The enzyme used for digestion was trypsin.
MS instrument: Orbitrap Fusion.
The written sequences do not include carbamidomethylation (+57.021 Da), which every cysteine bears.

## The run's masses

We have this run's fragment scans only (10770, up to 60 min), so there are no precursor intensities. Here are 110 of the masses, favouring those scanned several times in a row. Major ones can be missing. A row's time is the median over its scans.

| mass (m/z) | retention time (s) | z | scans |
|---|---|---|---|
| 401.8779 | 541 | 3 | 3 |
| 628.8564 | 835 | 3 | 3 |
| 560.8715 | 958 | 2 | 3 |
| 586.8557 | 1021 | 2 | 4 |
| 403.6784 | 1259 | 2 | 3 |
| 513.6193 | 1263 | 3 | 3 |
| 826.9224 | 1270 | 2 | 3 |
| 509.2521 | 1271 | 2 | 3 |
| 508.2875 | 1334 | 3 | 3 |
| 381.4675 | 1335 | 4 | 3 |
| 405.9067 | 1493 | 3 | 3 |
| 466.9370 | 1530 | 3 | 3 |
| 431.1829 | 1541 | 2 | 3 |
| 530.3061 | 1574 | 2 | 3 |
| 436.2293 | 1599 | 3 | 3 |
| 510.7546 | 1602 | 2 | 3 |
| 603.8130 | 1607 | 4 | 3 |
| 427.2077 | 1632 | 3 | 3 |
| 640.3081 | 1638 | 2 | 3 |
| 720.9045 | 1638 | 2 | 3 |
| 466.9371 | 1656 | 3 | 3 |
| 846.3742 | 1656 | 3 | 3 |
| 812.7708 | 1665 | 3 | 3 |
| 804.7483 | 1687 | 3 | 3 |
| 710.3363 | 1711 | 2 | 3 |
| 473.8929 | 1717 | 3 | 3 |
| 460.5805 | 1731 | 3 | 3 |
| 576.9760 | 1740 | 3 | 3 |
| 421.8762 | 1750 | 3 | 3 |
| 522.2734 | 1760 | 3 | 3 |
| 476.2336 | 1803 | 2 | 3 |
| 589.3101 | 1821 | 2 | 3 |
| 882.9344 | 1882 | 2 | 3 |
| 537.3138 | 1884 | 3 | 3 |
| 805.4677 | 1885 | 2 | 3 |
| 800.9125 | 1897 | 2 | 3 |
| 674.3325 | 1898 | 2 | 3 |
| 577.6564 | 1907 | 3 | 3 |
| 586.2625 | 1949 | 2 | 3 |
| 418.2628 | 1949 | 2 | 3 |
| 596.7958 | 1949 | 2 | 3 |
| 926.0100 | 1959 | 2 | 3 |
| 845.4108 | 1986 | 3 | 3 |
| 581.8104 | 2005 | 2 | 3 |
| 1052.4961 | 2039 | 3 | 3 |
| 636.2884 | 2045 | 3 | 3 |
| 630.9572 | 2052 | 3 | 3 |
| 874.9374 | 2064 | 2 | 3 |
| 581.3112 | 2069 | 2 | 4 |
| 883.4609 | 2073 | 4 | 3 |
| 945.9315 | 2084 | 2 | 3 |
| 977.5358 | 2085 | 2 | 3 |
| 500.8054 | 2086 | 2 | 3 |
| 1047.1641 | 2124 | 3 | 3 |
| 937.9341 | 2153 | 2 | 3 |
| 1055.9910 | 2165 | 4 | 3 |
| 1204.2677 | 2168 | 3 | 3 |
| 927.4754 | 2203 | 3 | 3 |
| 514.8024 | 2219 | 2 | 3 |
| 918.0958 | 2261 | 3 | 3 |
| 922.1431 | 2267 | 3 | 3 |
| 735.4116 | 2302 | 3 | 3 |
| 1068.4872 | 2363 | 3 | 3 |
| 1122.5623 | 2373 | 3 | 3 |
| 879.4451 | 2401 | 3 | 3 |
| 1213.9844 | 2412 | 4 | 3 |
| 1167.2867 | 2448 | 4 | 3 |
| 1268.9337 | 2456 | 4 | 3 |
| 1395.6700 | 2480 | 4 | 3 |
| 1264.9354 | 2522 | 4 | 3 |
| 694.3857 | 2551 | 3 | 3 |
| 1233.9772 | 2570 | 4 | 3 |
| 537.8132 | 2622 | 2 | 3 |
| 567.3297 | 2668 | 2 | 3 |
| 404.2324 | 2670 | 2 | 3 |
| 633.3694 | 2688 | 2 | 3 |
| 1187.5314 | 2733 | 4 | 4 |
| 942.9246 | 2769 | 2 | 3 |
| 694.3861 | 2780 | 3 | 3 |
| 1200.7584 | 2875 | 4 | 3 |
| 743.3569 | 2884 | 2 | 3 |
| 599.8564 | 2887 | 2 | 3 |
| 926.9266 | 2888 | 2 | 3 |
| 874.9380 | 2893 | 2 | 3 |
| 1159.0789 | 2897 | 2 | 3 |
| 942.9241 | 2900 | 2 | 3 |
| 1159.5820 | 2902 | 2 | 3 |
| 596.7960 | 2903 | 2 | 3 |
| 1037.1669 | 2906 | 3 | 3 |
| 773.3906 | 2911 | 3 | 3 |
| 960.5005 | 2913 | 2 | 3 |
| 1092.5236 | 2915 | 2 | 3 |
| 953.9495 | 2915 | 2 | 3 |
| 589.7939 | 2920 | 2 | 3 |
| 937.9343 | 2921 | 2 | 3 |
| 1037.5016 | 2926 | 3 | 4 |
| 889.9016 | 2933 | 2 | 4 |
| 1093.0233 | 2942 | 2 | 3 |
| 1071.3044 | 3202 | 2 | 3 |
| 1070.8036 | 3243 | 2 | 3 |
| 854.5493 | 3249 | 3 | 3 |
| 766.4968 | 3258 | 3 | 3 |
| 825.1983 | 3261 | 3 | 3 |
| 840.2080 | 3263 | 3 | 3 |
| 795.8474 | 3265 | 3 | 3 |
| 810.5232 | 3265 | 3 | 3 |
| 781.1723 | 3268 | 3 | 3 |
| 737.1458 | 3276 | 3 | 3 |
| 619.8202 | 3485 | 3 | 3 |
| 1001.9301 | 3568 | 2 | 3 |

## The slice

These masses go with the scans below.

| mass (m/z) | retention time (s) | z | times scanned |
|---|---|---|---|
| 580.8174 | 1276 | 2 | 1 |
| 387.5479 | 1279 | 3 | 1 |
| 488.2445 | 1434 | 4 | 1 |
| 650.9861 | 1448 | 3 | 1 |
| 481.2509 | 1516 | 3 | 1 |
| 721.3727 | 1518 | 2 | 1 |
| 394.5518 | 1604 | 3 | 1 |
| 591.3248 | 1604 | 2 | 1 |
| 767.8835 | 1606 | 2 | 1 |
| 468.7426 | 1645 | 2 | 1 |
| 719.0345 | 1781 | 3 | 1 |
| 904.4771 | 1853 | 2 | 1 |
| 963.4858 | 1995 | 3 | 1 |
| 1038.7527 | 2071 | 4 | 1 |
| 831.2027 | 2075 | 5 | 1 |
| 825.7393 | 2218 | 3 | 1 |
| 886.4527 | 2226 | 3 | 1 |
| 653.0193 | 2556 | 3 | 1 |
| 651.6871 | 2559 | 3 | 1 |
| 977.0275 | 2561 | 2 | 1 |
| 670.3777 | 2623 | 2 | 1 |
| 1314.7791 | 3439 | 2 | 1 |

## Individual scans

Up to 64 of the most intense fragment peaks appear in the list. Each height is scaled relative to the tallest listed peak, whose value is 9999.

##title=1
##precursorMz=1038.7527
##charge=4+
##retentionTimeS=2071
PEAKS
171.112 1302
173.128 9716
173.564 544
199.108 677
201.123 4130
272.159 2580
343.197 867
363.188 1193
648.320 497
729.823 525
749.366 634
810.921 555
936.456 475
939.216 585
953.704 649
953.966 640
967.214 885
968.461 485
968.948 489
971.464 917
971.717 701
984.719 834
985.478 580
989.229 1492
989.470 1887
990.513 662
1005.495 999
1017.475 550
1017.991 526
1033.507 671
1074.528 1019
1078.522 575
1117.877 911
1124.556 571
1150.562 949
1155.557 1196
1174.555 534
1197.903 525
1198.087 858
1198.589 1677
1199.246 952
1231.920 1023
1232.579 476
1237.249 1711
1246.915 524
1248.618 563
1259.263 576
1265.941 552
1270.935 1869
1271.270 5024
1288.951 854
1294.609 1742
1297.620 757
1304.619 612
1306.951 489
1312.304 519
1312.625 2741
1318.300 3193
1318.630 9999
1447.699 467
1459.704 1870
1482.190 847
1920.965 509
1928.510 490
Putative peptide: TVAATNMNETSSRSHAVFTIVFTQRCHDQLTGLDSEK
Confidence in the match: highly likely
Peaks accounted for: a2 (173.128), b2 (201.123), b3 (272.159), y20++ iso1 (1198.589), y3 (363.188), b4 (343.197), y20++ (1198.087), b24++ (1297.620), y9 (990.513), y7 (749.366), y19++ (1124.556), y17++ (1017.475), b22-NH3++ (1174.555), y6 (648.320)

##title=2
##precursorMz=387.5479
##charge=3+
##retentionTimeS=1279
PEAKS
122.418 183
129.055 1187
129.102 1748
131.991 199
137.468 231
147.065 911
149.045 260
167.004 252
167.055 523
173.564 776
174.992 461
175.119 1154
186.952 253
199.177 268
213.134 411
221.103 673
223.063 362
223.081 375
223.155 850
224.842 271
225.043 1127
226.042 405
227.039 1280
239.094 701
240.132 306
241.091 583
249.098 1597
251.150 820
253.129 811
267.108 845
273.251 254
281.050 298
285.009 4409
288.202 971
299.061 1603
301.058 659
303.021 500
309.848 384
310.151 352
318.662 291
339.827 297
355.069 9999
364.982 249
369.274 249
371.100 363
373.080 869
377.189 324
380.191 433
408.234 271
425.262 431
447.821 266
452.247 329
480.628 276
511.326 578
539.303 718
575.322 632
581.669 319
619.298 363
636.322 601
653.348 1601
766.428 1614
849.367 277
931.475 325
Putative peptide: KEHLNNHIR
Confidence in the match: almost certain
Peaks accounted for: y6 (766.428), y5 (653.348), y1 (175.119), y2 (288.202), y4 (539.303), y5-NH3 (636.322), y3 (425.262), y3++ (213.134), y7++ (452.247), b3-H2O (377.189), b2-H2O (240.132), y5-NH3++ (318.662), y3-NH3 (408.234)

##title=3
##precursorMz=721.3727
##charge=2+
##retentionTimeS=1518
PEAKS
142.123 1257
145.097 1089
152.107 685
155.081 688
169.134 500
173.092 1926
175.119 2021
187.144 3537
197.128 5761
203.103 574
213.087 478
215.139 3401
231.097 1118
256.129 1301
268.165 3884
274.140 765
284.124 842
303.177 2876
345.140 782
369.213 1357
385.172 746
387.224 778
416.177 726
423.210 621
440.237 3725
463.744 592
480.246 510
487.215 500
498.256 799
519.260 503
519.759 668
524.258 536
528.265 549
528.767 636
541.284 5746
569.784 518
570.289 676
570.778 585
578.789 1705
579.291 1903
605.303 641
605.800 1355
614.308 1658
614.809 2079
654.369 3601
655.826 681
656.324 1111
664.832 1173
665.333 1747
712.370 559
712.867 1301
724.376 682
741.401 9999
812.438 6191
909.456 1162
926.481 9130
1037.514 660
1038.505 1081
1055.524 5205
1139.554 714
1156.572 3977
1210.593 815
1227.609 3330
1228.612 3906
Putative peptide: LTATENASLTHQR
Confidence in the match: almost certain
Peaks accounted for: y6 (741.401), y8 (926.481), y7 (812.438), b2-H2O (197.128), y4 (541.284), y9 (1055.524), y10 (1156.572), y11 iso1 (1228.612), b3-H2O (268.165), y3 (440.237), y5 (654.369), a2 (187.144), b2 (215.139), y11 (1227.609), y2 (303.177), y11++ iso1 (614.809), y1 (175.119), internal-TA (173.092), y10++ iso1 (579.291), y12++ iso1 (665.333), y10++ (578.789), y11++ (614.308), b4-H2O (369.213), y11-NH3++ (605.800), internal-TAT-H2O (256.129), p-NH3++ (712.867), y12++ (664.832), y8-NH3 (909.456), internal-TE (231.097), y12-NH3++ (656.324), internal-TA-CO (145.097), y9-NH3 (1038.505), y11-NH3 (1210.593), b5-H2O (498.256), internal-TEN (345.140), b4 (387.224), internal-TAT (274.140), internal-ATEN (416.177), internal-TA-H2O (155.081), y6-NH3 (724.376), y12-H2O++ (655.826), b11++ (570.289), y9-H2O (1037.514), y11-H2O++ (605.303), y9++ iso1 (528.767), y3-NH3 (423.210), y8++ (463.744), internal-TE-CO (203.103), p-H2O++ (712.370), y9++ (528.265), y4-NH3 (524.258), y10-H2O++ (569.784), y9-H2O++ (519.260), internal-TE-H2O (213.087)

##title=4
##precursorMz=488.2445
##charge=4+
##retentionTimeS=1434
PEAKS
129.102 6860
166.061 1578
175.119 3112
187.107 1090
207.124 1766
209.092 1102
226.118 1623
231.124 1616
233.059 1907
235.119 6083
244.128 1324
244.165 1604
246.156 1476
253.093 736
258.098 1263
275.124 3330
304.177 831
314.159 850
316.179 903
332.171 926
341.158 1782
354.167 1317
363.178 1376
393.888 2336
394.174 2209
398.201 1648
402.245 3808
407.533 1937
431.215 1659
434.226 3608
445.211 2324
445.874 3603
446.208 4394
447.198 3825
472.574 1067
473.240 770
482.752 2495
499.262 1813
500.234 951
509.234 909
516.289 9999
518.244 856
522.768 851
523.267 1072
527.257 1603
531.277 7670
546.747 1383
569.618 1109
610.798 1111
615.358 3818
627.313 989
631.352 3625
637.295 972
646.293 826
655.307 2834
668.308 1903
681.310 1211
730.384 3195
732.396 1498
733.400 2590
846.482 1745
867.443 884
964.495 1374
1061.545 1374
Putative peptide: DKHHHPHPPHDVNGVAR
Confidence in the match: almost certain
Peaks accounted for: y5 (516.289), y10++ (531.277), internal-HP (235.119), b11+++ iso1 (446.208), internal-PPHD (447.198), y6 (615.358), y4 (402.245), y8++ (434.226), b11+++ (445.874), internal-HH (275.124), y7 (730.384), y1 (175.119), b5 (655.307), y9++ (482.752), b7++ (445.211), b10+++ (407.533), b11++ (668.308), y5-NH3 (499.262), internal-HP-CO (207.124), b2-H2O (226.118), y2 (246.156), b3-H2O (363.178), y9 (964.495), y10 (1061.545), b2 (244.128), internal-PHPPHD (681.310), b10++ (610.798), y15+++ (569.618), y10-NH3++ iso1 (523.267), a5 (627.313), b5-H2O (637.295), b4-H2O (500.234), internal-PHP (332.171), internal-HHHP (509.234), y8 (867.443), b4 (518.244), y10-NH3++ (522.768), internal-HD (253.093)

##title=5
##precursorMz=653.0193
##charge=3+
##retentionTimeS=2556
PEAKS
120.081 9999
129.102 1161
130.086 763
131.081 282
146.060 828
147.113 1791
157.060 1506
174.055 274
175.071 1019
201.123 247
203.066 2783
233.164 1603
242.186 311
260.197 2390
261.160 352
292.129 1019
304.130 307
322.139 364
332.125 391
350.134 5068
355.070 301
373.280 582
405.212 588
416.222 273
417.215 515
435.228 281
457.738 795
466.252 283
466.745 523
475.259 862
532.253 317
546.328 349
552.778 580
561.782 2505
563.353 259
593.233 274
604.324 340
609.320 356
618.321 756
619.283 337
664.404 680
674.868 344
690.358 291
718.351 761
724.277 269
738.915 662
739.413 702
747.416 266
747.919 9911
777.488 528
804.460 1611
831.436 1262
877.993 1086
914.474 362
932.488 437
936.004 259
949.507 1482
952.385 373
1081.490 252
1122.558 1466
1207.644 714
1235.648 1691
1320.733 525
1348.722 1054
Putative peptide: SDFIPYRDSVLTW(+3.99)LLK
Confidence in the match: highly likely
Peaks accounted for: F immonium (120.081), y12++ (747.919), b3 (350.134), b2 (203.066), y2 (260.197), y1 (147.113), y13++ (804.460), internal-FI-CO (233.164), y1-H2O (129.102), y14++ (877.993), a2 (175.071), internal-TW(+3.99) (292.129), y1-NH3 (130.086), internal-PYRDSV (718.351), y12-H2O++ iso1 (739.413), y5 (664.404), y12-H2O++ (738.915), internal-LTW(+3.99) (405.212), y3 (373.280), y6 (777.488), b3-H2O (332.125), a3 (322.139), internal-FI (261.160), y4-NH3 (546.328), internal-PYRDS (619.283), internal-PYRD (532.253), y2-H2O (242.186), y4 (563.353), b9 (1081.490)

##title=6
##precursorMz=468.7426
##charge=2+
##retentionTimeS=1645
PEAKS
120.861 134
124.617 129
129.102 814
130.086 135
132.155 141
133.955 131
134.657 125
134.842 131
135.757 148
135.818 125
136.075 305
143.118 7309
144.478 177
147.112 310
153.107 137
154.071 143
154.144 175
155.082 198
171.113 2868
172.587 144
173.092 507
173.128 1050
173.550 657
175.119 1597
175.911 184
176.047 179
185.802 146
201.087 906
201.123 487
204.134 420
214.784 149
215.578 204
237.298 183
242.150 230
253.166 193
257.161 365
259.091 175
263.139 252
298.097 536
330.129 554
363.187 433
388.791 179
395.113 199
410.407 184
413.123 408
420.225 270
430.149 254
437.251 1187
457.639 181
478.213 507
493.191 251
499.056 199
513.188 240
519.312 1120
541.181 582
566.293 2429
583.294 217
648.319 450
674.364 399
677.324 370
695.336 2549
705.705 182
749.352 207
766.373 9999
Putative peptide: AVAEEYVR
Confidence in the match: almost certain
Peaks accounted for: y6 (766.373), a2 (143.118), b2 (171.113), y5 (695.336), y4 (566.293), y1 (175.119), y3 (437.251), internal-AE (201.087), internal-AEE (330.129), internal-AE-CO (173.092), y5-H2O (677.324), y2-NH3 (257.161), Y immonium (136.075), y3-NH3 (420.225), internal-YV (263.139), internal-AEEY (493.191), b3 (242.150), y6-NH3 (749.352), internal-EE (259.091)

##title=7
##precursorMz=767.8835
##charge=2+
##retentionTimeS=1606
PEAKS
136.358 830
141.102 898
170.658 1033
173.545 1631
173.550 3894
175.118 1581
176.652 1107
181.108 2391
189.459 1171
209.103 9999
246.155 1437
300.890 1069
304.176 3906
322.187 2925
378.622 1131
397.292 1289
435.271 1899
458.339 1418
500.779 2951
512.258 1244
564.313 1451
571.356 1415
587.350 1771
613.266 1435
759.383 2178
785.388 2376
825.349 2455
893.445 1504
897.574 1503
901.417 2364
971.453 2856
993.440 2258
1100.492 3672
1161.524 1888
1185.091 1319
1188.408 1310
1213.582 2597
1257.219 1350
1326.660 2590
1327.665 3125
Putative peptide: HALLEADVSSHAER
Confidence in the match: almost certain
Peaks accounted for: b2 (209.103), b3-H2O (304.176), y10 (1100.492), y12 iso1 (1327.665), b3 (322.187), y9 (971.453), y11 (1213.582), y12 (1326.660), a2 (181.108), y7 (785.388), b4 (435.271), y1 (175.118), b5 (564.313), y4 (512.258)

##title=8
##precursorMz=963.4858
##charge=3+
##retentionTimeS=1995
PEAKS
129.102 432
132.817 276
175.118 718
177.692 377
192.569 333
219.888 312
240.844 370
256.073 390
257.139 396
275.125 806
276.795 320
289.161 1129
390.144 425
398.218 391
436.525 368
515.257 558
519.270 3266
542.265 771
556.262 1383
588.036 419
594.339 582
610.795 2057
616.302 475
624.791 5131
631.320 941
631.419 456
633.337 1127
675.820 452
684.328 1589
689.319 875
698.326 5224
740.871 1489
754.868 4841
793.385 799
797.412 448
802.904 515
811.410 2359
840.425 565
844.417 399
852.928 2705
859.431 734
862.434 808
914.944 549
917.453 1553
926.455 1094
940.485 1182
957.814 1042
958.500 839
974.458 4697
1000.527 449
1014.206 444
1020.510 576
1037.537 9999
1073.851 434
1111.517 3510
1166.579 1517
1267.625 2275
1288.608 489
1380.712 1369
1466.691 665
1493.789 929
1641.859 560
Putative peptide: YLRAEPEDHHFLLTEPPLNTPENR
Confidence in the match: almost certain
Peaks accounted for: y9 (1037.537), b11++ (698.326), b10++ (624.791), b12++ (754.868), b8 (974.458), b9 (1111.517), y9++ (519.270), b14-H2O++ (852.928), b13++ (811.410), y11 (1267.625), b15-H2O++ (917.453), y10 (1166.579), b9++ (556.262), y12 (1380.712), y8 (940.485), y2 (289.161), b5 (633.337), b15++ (926.455), p-NH3+++ (957.814), y13 (1493.789), b11-H2O++ (689.319), internal-HH (275.125), b7 (859.431), y1 (175.118), y9-NH3 (1020.510), y4 (515.257), y5 (616.302), internal-HFL (398.218)

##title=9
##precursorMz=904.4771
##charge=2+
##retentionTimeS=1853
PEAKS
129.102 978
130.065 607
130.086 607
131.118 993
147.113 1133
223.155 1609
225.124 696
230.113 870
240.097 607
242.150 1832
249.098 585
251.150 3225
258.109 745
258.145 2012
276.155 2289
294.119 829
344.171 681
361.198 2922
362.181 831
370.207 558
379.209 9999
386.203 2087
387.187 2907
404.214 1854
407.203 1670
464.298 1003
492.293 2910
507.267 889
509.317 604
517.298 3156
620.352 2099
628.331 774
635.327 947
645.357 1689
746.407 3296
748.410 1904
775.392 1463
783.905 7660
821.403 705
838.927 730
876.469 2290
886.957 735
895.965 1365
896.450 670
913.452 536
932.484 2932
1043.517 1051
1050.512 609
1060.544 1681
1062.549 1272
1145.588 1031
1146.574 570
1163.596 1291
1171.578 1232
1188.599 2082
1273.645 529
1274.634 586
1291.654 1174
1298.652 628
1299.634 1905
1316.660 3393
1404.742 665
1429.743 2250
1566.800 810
Putative peptide: LQHLQQQWTQLQEK
Confidence in the match: almost certain
Peaks accounted for: b3 (379.209), y12++ (783.905), y10 (1316.660), y6 (746.407), internal-HL (251.150), y4 (517.298), y7 (932.484), b3-H2O (361.198), b4 (492.293), y3-NH3 (387.187), b7 (876.469), y2 (276.155), y11 (1429.743), b5 (620.352), y3-H2O (386.203), y9 (1188.599), y2-H2O (258.145), y10-NH3 (1299.634), b6 (748.410), y3 (404.214), b2 (242.150), y5 (645.357), y8 (1060.544), internal-HL-CO (223.155), y12-NH3++ (775.392), p-NH3++ (895.965), b9 (1163.596), b8 (1062.549), y9-NH3 (1171.578), b10 (1291.654), y1 (147.113), y8-NH3 (1043.517), b9-H2O (1145.588), a4 (464.298), y1-H2O (129.102), internal-QHLQ (507.267), internal-TQ (230.113), b3-NH3 (362.181), y12 (1566.800), y5-NH3 (628.331), internal-QE (258.109), y13-H2O++ (838.927), b2-NH3 (225.124), b11 (1404.742), y10-H2O (1298.652), y1-NH3 (130.086), internal-QE-H2O (240.097), b10-NH3 (1274.634), b9-NH3 (1146.574), internal-LQQ (370.207), b10-H2O (1273.645)

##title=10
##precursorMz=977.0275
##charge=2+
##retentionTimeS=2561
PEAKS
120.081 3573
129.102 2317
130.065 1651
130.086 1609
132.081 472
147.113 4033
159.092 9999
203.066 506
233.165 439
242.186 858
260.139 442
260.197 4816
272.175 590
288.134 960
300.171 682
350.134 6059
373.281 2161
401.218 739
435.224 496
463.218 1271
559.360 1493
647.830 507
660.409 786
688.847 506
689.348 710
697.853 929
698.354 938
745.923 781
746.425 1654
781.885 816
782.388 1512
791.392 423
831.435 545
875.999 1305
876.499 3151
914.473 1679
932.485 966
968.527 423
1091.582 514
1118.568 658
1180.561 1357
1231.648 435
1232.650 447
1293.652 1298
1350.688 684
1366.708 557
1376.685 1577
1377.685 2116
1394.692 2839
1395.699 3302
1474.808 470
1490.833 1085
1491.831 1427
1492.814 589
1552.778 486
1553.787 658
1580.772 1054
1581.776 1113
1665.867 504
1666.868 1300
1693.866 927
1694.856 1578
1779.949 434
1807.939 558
Against scan 5, the neutral mass is about 4.00 Da lighter. The peaks in common include that scan's b2, b3, y1, y2 and y3. Shifted by that mass, divided by the ion's charge: scan 5's y4 to 559.360, y5 to 660.409, y12++ to 745.923, y14++ to 875.999.
Putative peptide: SDFIPYRDSVLTWLLK
Confidence in the match: almost certain
Peaks accounted for: W immonium (159.092), b3 (350.134), y2 (260.197), y1 (147.113), F immonium (120.081), b12 iso1 (1395.699), b12 (1394.692), y1-H2O (129.102), y3 (373.281), b12-H2O iso1 (1377.685), y1-NH3 (130.086), b14 iso1 (1694.856), b12-H2O (1376.685), b13-H2O++ iso1 (782.388), y4 (559.360), y12 iso1 (1491.831), b10 (1180.561), y14++ (875.999), b11 (1293.652), b4 (463.218), b13 iso1 (1581.776), y12 (1490.833), b13 (1580.772), internal-TW (288.134), b12++ iso1 (698.354), b12++ (697.853), b14 (1693.866), y2-H2O (242.186), b13-H2O++ (781.885), y5 (660.409), y12++ (745.923), internal-LTW (401.218), b12-H2O++ iso1 (689.348), internal-WL (300.171), a13 iso1 (1553.787), internal-WL-CO (272.175), a12 (1366.708), b12-H2O++ (688.847), b2 (203.066), a14 (1665.867), a4 (435.224), a13 (1552.778), internal-TW-CO (260.139)

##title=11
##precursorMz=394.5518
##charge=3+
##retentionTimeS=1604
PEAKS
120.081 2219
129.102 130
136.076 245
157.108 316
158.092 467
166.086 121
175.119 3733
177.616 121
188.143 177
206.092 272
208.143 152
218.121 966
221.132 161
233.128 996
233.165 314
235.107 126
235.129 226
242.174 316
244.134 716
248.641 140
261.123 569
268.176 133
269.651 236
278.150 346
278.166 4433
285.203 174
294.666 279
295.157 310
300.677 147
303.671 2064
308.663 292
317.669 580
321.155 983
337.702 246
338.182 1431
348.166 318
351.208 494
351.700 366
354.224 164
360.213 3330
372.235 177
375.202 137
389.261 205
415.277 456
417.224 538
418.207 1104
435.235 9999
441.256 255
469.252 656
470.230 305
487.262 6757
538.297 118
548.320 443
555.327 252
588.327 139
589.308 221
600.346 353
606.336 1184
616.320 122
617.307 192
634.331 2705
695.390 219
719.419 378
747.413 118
Putative peptide: RKSDFIPYR
Confidence in the match: almost certain
Peaks accounted for: y3 (435.235), b4 (487.262), y1 (175.119), b5 (634.331), F immonium (120.081), y2 (338.182), a5 (606.336), y3-NH3 (418.207), internal-PY-CO (233.128), y2-NH3 (321.155), y3++ (218.121), b4++ (244.134), b4-H2O (469.252), b5++ (317.669), internal-PY (261.123), y3-H2O (417.224), y1-NH3 (158.092), y4 (548.320), a6 (719.419), y1-H2O (157.108), b4-NH3 (470.230), b5-H2O++ (308.663), Y immonium (136.076), b4-H2O++ (235.129), y5 (695.390), b5-NH3 (617.307), b3 (372.235), b2 (285.203), b3-H2O (354.224), b2-NH3 (268.176), b5-H2O (616.320), b3-H2O++ (177.616), b6 (747.413)

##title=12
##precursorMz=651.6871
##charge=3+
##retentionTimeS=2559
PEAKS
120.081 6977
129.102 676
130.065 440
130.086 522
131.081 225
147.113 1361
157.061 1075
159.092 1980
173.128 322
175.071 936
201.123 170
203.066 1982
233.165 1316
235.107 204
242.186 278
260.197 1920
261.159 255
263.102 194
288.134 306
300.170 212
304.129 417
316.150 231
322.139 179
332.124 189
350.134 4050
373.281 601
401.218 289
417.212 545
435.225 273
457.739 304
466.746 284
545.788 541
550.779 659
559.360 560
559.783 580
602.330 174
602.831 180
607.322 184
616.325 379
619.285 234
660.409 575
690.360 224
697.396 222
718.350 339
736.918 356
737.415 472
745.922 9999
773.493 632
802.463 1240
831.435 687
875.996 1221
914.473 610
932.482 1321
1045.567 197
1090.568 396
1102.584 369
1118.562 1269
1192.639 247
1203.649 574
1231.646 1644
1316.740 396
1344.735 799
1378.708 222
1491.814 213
Same neutral mass as scan 10, in a different charge state and at about the same time. The peaks in common include that scan's b3, y1, y2, y3, y4, y5, y12++ and y14++.
Putative peptide: SDFIPYRDSVLTWLLK
Confidence in the match: almost certain
Peaks accounted for: y12++ (745.922), F immonium (120.081), b3 (350.134), b2 (203.066), W immonium (159.092), y2 (260.197), y1 (147.113), internal-FI-CO (233.165), y13++ (802.463), y14++ (875.996), a2 (175.071), y1-H2O (129.102), y6 (773.493), y3 (373.281), y5 (660.409), y4 (559.360), y1-NH3 (130.086), y12-NH3++ (737.415), y12-H2O++ (736.918), internal-PYRDSV (718.350), internal-TW (288.134), internal-LTW (401.218), y2-H2O (242.186), internal-FI (261.159), internal-PYRDS (619.285), y11++ (697.396), internal-WL (300.170), internal-DF-CO (235.107), internal-DF (263.102), b3-H2O (332.124), a3 (322.139)

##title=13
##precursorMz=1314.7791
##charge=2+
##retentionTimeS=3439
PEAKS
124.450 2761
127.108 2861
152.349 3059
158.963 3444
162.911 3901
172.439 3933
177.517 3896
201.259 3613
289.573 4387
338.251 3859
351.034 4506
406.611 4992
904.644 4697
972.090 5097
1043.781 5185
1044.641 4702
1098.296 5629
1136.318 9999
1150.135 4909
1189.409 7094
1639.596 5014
Putative peptide: no reliable match

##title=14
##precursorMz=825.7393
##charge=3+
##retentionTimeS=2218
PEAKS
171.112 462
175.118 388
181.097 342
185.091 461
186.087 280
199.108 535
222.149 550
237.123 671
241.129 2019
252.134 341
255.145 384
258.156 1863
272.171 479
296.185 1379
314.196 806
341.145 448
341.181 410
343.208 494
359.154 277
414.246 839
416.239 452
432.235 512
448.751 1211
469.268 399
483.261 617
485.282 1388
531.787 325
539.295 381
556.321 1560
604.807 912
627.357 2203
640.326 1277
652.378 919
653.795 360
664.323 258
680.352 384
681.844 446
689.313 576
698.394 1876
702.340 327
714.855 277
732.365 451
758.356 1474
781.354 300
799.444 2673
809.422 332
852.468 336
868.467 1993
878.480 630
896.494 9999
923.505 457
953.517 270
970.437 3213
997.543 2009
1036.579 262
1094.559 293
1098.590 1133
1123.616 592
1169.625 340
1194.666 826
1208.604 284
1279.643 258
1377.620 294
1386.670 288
Putative peptide: TRPPSLFS(+79.97)PENATTPTAAAAAAPR
Confidence in the match: highly likely
Peaks accounted for: y10 (896.494), b7 (799.444), y7 (627.357), b2-NH3 (241.129), y11 (997.543), b8-H3PO4 (868.467), y8 (698.394), b2 (258.156), y6 (556.321), y5 (485.282), b12-H3PO4++ (640.326), y10++ (448.751), y12 (1098.590), b6 (652.378), b11-H3PO4++ (604.807), y4 (414.246), y10-H2O (878.480), b9-H3PO4++ (483.261), b12++ (689.313), internal-TP (199.108), y3 (343.208), y2 (272.171), internal-TP-CO (171.112), internal-PS (185.091), internal-PEN (341.145), internal-PTAA (341.181), y1 (175.118), y2-NH3 (255.145), b5 (539.295), b11++ (653.795), internal-TP-H2O (181.097), y13 (1169.625), b14-H2O++ (781.354), b12 (1377.620), b10-H3PO4 (1094.559), b11-H3PO4 (1208.604), internal-NA (186.087), b12-H3PO4 (1279.643)

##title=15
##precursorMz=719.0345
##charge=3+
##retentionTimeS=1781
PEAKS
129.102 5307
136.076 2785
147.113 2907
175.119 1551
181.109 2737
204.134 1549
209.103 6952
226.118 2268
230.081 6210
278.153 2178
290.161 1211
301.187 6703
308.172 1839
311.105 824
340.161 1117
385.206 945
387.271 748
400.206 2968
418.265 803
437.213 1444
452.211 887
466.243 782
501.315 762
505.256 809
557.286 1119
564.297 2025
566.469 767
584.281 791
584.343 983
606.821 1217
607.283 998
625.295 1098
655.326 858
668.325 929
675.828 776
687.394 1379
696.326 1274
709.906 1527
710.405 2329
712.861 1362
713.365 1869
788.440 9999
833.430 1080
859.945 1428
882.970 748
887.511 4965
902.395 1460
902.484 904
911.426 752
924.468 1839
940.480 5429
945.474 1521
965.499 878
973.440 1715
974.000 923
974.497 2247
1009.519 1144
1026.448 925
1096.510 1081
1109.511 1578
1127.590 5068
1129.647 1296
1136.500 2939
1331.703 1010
Putative peptide: HAVESTAQSDNKVTWNVIR
Confidence in the match: almost certain
Peaks accounted for: y6 (788.440), b2 (209.103), y7 (887.511), a2 (181.109), p-NH3+++ (713.365), b3 (308.172), y16++ (924.468), y1 (175.119), b4 (437.213), y15++ (859.945), y5 (687.394), y9 (1129.647), b7 (696.326), b3-H2O (290.161), y18++ (1009.519), b6 (625.295), y11 (1331.703), b6-H2O (607.283), b10 (1026.448), y17++ (974.000), y4 (501.315), b9 (911.426), y3 (387.271)

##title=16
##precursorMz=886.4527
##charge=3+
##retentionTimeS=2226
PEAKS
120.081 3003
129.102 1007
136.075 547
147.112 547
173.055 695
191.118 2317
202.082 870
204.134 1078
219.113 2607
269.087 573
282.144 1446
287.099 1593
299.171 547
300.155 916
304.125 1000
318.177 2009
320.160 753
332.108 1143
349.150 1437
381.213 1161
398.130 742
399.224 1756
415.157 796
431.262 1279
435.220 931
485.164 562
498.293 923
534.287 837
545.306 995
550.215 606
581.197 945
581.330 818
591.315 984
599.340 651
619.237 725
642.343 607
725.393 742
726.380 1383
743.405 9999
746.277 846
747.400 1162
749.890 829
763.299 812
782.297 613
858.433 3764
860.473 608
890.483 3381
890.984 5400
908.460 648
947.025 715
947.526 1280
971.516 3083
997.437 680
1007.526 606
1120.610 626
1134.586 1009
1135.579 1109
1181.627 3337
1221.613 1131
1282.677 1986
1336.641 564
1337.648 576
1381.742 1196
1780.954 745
Putative peptide: DGNQSNFIPTTVVTPSHINVVNSSK via the M+2 peak
Confidence in the match: almost certain
Peaks accounted for: y17++ iso1 (890.984), y17++ (890.483), y11 (1181.627), F immonium (120.081), y12 (1282.677), internal-PTTV (399.224), b3 (287.099), internal-PTT-H2O (282.144), internal-SNF (349.150), y18++ iso1 (947.526), y13 (1381.742), y7 (747.400), y1-H2O (129.102), y11++ (591.315), y4 (435.220), internal-PTTVV (498.293), internal-PTT (300.155), b7-NH3 (746.277), y5 (534.287), b7 (763.299), b4 (415.157), b4-NH3 (398.130), y18++ (947.025), b2 (173.055), internal-PTTVVT (599.340), b3-H2O (269.087), b5-NH3 (485.164), y1 (147.112)

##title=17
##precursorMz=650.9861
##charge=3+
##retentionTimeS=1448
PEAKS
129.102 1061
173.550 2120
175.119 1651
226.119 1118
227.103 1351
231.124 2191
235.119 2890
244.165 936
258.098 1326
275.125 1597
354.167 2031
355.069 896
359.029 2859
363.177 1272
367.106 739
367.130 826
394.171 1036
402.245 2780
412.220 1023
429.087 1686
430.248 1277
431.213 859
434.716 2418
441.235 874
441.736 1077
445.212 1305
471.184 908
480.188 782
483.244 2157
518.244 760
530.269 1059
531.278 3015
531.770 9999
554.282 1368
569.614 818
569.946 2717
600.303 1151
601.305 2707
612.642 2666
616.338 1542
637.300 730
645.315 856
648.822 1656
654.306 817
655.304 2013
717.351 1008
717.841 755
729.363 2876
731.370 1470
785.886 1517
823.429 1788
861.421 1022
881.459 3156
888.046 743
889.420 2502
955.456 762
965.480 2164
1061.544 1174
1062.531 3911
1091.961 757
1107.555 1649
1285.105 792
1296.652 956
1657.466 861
Against scan 4, this peptide measures about 0.99 Da heavier. Shared peaks include scan 4's b4, b5, b7++, y1 and y4. Moved by the same mass, divided by the ion's charge: that scan's y6 to 616.338, y7 to 731.370, y8++ to 434.716, y9 to 965.480, y9++ to 483.244.
Putative peptide: DKHHHPHPPHDVN(+0.98)GVAR
Confidence in the match: almost certain
Peaks accounted for: y10++ (531.770), y10 (1062.531), internal-HP (235.119), y4 (402.245), y15+++ (569.946), y16+++ (612.642), b7 (889.420), y8++ (434.716), y9 (965.480), y9++ (483.244), b5 (655.304), y12++ (648.822), y1 (175.119), internal-HH (275.125), y6 (616.338), y14++ (785.886), y7 (731.370), b2-NH3 (227.103), b7++ (445.212), b3-H2O (363.177), y11++ (600.303), b2-H2O (226.119), a7 (861.421), y13++ (717.351), y12 (1296.652), p-NH3+++ (645.315), b4 (518.244), b12++ (717.841), b5-H2O (637.300)

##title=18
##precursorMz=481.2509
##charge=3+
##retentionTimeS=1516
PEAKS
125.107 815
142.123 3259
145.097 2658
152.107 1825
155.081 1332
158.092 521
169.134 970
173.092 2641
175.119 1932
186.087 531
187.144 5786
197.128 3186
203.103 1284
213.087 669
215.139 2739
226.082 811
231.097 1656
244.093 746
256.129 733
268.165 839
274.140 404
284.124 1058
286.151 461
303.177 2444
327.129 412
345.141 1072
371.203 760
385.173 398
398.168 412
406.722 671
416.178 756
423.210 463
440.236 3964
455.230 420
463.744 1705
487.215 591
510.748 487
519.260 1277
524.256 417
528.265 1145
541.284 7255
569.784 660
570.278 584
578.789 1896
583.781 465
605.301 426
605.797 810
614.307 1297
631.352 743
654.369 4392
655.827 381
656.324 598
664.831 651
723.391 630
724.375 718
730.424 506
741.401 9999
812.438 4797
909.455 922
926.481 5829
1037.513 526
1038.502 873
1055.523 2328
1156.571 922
The same neutral mass as scan 3, at another charge and at about the same time. Recurring here: that scan's y8, y8++, y9, y9++, y10, y10++, y11++ and y12++.
Putative peptide: LTATENASLTHQR
Confidence in the match: almost certain
Peaks accounted for: y6 (741.401), y4 (541.284), y8 (926.481), a2 (187.144), y7 (812.438), y5 (654.369), y3 (440.236), b2-H2O (197.128), b2 (215.139), internal-TA-CO (145.097), internal-TA (173.092), y2 (303.177), y9 (1055.523), y1 (175.119), y10++ (578.789), y8++ (463.744), internal-TE (231.097), internal-TA-H2O (155.081), y11++ (614.307), internal-TE-CO (203.103), y9-H2O++ (519.260), y9++ (528.265), internal-TEN (345.141), y8-NH3 (909.455), y10 (1156.571), y9-NH3 (1038.502), b3-H2O (268.165), internal-EN-H2O (226.082), y11-NH3++ (605.797), y6++ (371.203), internal-ATEN (416.178), internal-EN (244.093), internal-TAT-H2O (256.129), y6-NH3 (724.375), y7++ (406.722), internal-TE-H2O (213.087), y10-H2O++ (569.784), y12++ (664.831), y6-H2O (723.391), y12-NH3++ (656.324), internal-NA (186.087), y9-H2O (1037.513), y1-NH3 (158.092), y3-NH3 (423.210), y2-NH3 (286.151), y11-H2O++ (605.301), y8-NH3++ (455.230), y4-NH3 (524.256), internal-TEN-H2O (327.129), internal-TAT (274.140), y12-H2O++ (655.827)

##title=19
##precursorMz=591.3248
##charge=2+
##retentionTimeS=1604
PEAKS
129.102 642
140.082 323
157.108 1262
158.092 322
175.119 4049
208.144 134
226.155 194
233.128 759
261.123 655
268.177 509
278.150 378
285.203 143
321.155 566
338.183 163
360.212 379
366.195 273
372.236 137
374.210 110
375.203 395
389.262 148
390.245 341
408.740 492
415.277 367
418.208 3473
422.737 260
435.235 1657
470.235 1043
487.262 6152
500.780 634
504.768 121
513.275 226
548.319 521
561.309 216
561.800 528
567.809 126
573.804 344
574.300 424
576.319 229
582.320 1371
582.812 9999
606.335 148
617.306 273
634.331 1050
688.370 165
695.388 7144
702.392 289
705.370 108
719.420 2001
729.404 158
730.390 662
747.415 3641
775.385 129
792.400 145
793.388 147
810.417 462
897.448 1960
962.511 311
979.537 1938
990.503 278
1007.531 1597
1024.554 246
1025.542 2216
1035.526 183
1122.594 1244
Same neutral mass as scan 11, at another charge and at about the same time. Recurring here: that scan's b4, b5, b6, y1, y2, y3, y4 and y5.
Putative peptide: RKSDFIPYR
Confidence in the match: almost certain
Peaks accounted for: p-NH3++ (582.812), y5 (695.388), b4 (487.262), y1 (175.119), b6 (747.415), y3-NH3 (418.208), y8 (1025.542), a6 (719.420), y7 (897.448), a8 (979.537), y3 (435.235), b8 (1007.531), p-H2O++ (582.320), y1-H2O (157.108), b5 (634.331), b4-NH3 (470.235), internal-PY-CO (233.128), b6-NH3 (730.390), internal-PY (261.123), y2-NH3 (321.155), y4 (548.319), b2-NH3 (268.177), y6 (810.417), y1-NH3 (158.092), b8-NH3 (990.503), b5-NH3 (617.306), b7++ (422.737), y8++ (513.275), y2 (338.183), b6-H2O (729.404), a5 (606.335), y6-NH3 (793.388), y6-H2O (792.400), b2 (285.203), b3 (372.236), b6++ (374.210)

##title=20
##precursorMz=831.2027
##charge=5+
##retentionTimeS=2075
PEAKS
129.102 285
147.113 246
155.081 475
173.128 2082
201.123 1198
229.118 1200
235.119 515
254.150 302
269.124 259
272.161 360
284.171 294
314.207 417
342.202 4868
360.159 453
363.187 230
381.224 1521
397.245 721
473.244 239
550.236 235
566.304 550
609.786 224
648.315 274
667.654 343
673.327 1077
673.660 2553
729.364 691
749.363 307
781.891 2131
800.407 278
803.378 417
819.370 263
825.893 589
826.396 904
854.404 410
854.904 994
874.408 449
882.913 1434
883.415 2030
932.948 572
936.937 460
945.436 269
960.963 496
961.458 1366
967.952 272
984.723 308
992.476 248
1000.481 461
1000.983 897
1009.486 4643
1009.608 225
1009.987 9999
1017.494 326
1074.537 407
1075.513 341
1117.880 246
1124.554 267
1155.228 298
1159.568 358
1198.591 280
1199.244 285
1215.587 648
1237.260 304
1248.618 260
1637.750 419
Same neutral mass as scan 1, in a different charge state and at about the same time. The peaks in common include scan 1's b2, b3, y3, y6, y7, y17++ and y19++.
Putative peptide: TVAATNMNETSSRSHAVFTIVFTQRCHDQLTGLDSEK
Confidence in the match: highly likely
Peaks accounted for: a2 (173.128), b2 (201.123), b8 (803.378), b3 (272.161), y17++ (1017.494), y7 (749.363), b3-H2O (254.150), y30+++ (1155.228), y1-H2O (129.102), y6 (648.315), y16++ (967.952), y19++ (1124.554), y1 (147.113), y3 (363.187)
Likely also present: LDLMPGVGGPGSGHGPNFAYGGAPHK/3 at m/z 830.74, with b2 (229.118), y2 (284.171), b3 (342.202), y3 (381.224), b4 (473.244), y6 (566.304), y7 (729.364), y8 (800.407), y12 (1215.587)

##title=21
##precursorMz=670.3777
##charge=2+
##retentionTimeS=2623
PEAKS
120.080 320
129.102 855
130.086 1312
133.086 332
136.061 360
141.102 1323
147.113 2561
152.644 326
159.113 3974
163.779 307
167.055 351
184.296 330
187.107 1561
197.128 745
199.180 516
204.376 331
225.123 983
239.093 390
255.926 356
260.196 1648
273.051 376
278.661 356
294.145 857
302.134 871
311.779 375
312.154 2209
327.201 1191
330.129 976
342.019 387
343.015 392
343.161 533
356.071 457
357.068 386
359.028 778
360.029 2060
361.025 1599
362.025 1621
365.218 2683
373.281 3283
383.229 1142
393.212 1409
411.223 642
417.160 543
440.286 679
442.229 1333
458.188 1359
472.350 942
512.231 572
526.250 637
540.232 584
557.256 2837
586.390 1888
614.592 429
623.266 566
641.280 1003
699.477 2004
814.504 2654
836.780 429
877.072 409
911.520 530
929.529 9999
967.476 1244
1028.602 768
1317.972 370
Putative peptide: (-17.03)-QLSVDDLNVLIK
Confidence in the match: almost certain
Peaks accounted for: y8 (929.529), internal-SV-CO (159.113), y3 (373.281), y7 (814.504), y1 (147.113), b3 (312.154), y6 (699.477), y5 (586.390), y2 (260.196), internal-SV (187.107), b4-H2O (393.212), internal-DDLN (458.188), internal-DLNV (442.229), y1-NH3 (130.086), b9 (967.476), internal-LNV (327.201), a4 (383.229), b6 (641.280), b2 (225.123), internal-VDD (330.129), y4 (472.350), internal-SVD (302.134), b3-H2O (294.145), y1-H2O (129.102), y9 (1028.602), a2 (197.128), internal-LNVL (440.286), b4 (411.223), b5 (526.250), b6-H2O (623.266), internal-SVDD (417.160), internal-DLN (343.161), y8-H2O (911.520)

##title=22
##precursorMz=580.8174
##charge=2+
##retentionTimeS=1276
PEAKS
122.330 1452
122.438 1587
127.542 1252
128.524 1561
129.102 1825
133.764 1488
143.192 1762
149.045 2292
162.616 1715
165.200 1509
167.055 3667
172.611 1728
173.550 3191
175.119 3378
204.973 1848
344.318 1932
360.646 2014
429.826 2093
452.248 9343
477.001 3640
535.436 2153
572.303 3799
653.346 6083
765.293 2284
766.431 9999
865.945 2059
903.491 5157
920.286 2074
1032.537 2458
The same neutral mass as scan 2, at another charge and at about the same time. The peaks in common include that scan's y1, y5, y6 and y7++.
Putative peptide: KEHLNNHIR
Confidence in the match: almost certain
Peaks accounted for: y6 (766.431), y7++ (452.248), y5 (653.346), y7 (903.491), p-NH3++ (572.303), y1 (175.119), y8 (1032.537)

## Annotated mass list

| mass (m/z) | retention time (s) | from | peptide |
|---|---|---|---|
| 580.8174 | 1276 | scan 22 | KEHLNNHIR |
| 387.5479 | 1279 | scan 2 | KEHLNNHIR |
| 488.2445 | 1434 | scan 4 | DKHHHPHPPHDVNGVAR |
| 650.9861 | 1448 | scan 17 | DKHHHPHPPHDVN(+0.98)GVAR |
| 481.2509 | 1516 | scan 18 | LTATENASLTHQR |
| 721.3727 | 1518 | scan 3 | LTATENASLTHQR |
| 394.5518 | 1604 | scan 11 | RKSDFIPYR |
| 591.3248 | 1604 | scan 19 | RKSDFIPYR |
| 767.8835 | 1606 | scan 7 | HALLEADVSSHAER |
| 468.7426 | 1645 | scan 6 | AVAEEYVR |
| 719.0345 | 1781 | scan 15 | HAVESTAQSDNKVTWNVIR |
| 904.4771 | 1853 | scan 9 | LQHLQQQWTQLQEK |
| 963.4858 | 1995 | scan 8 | YLRAEPEDHHFLLTEPPLNTPENR |
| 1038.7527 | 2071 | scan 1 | TVAATNMNETSSRSHAVFTIVFTQRCHDQLTGLDSEK |
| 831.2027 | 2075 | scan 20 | TVAATNMNETSSRSHAVFTIVFTQRCHDQLTGLDSEK |
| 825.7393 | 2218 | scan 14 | TRPPSLFS(+79.97)PENATTPTAAAAAAPR |
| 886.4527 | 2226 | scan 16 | DGNQSNFIPTTVVTPSHINVVNSSK via the M+2 peak |
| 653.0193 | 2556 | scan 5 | SDFIPYRDSVLTW(+3.99)LLK |
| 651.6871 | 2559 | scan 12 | SDFIPYRDSVLTWLLK |
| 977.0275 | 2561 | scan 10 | SDFIPYRDSVLTWLLK |
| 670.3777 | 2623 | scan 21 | (-17.03)-QLSVDDLNVLIK |
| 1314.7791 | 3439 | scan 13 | unlabelled |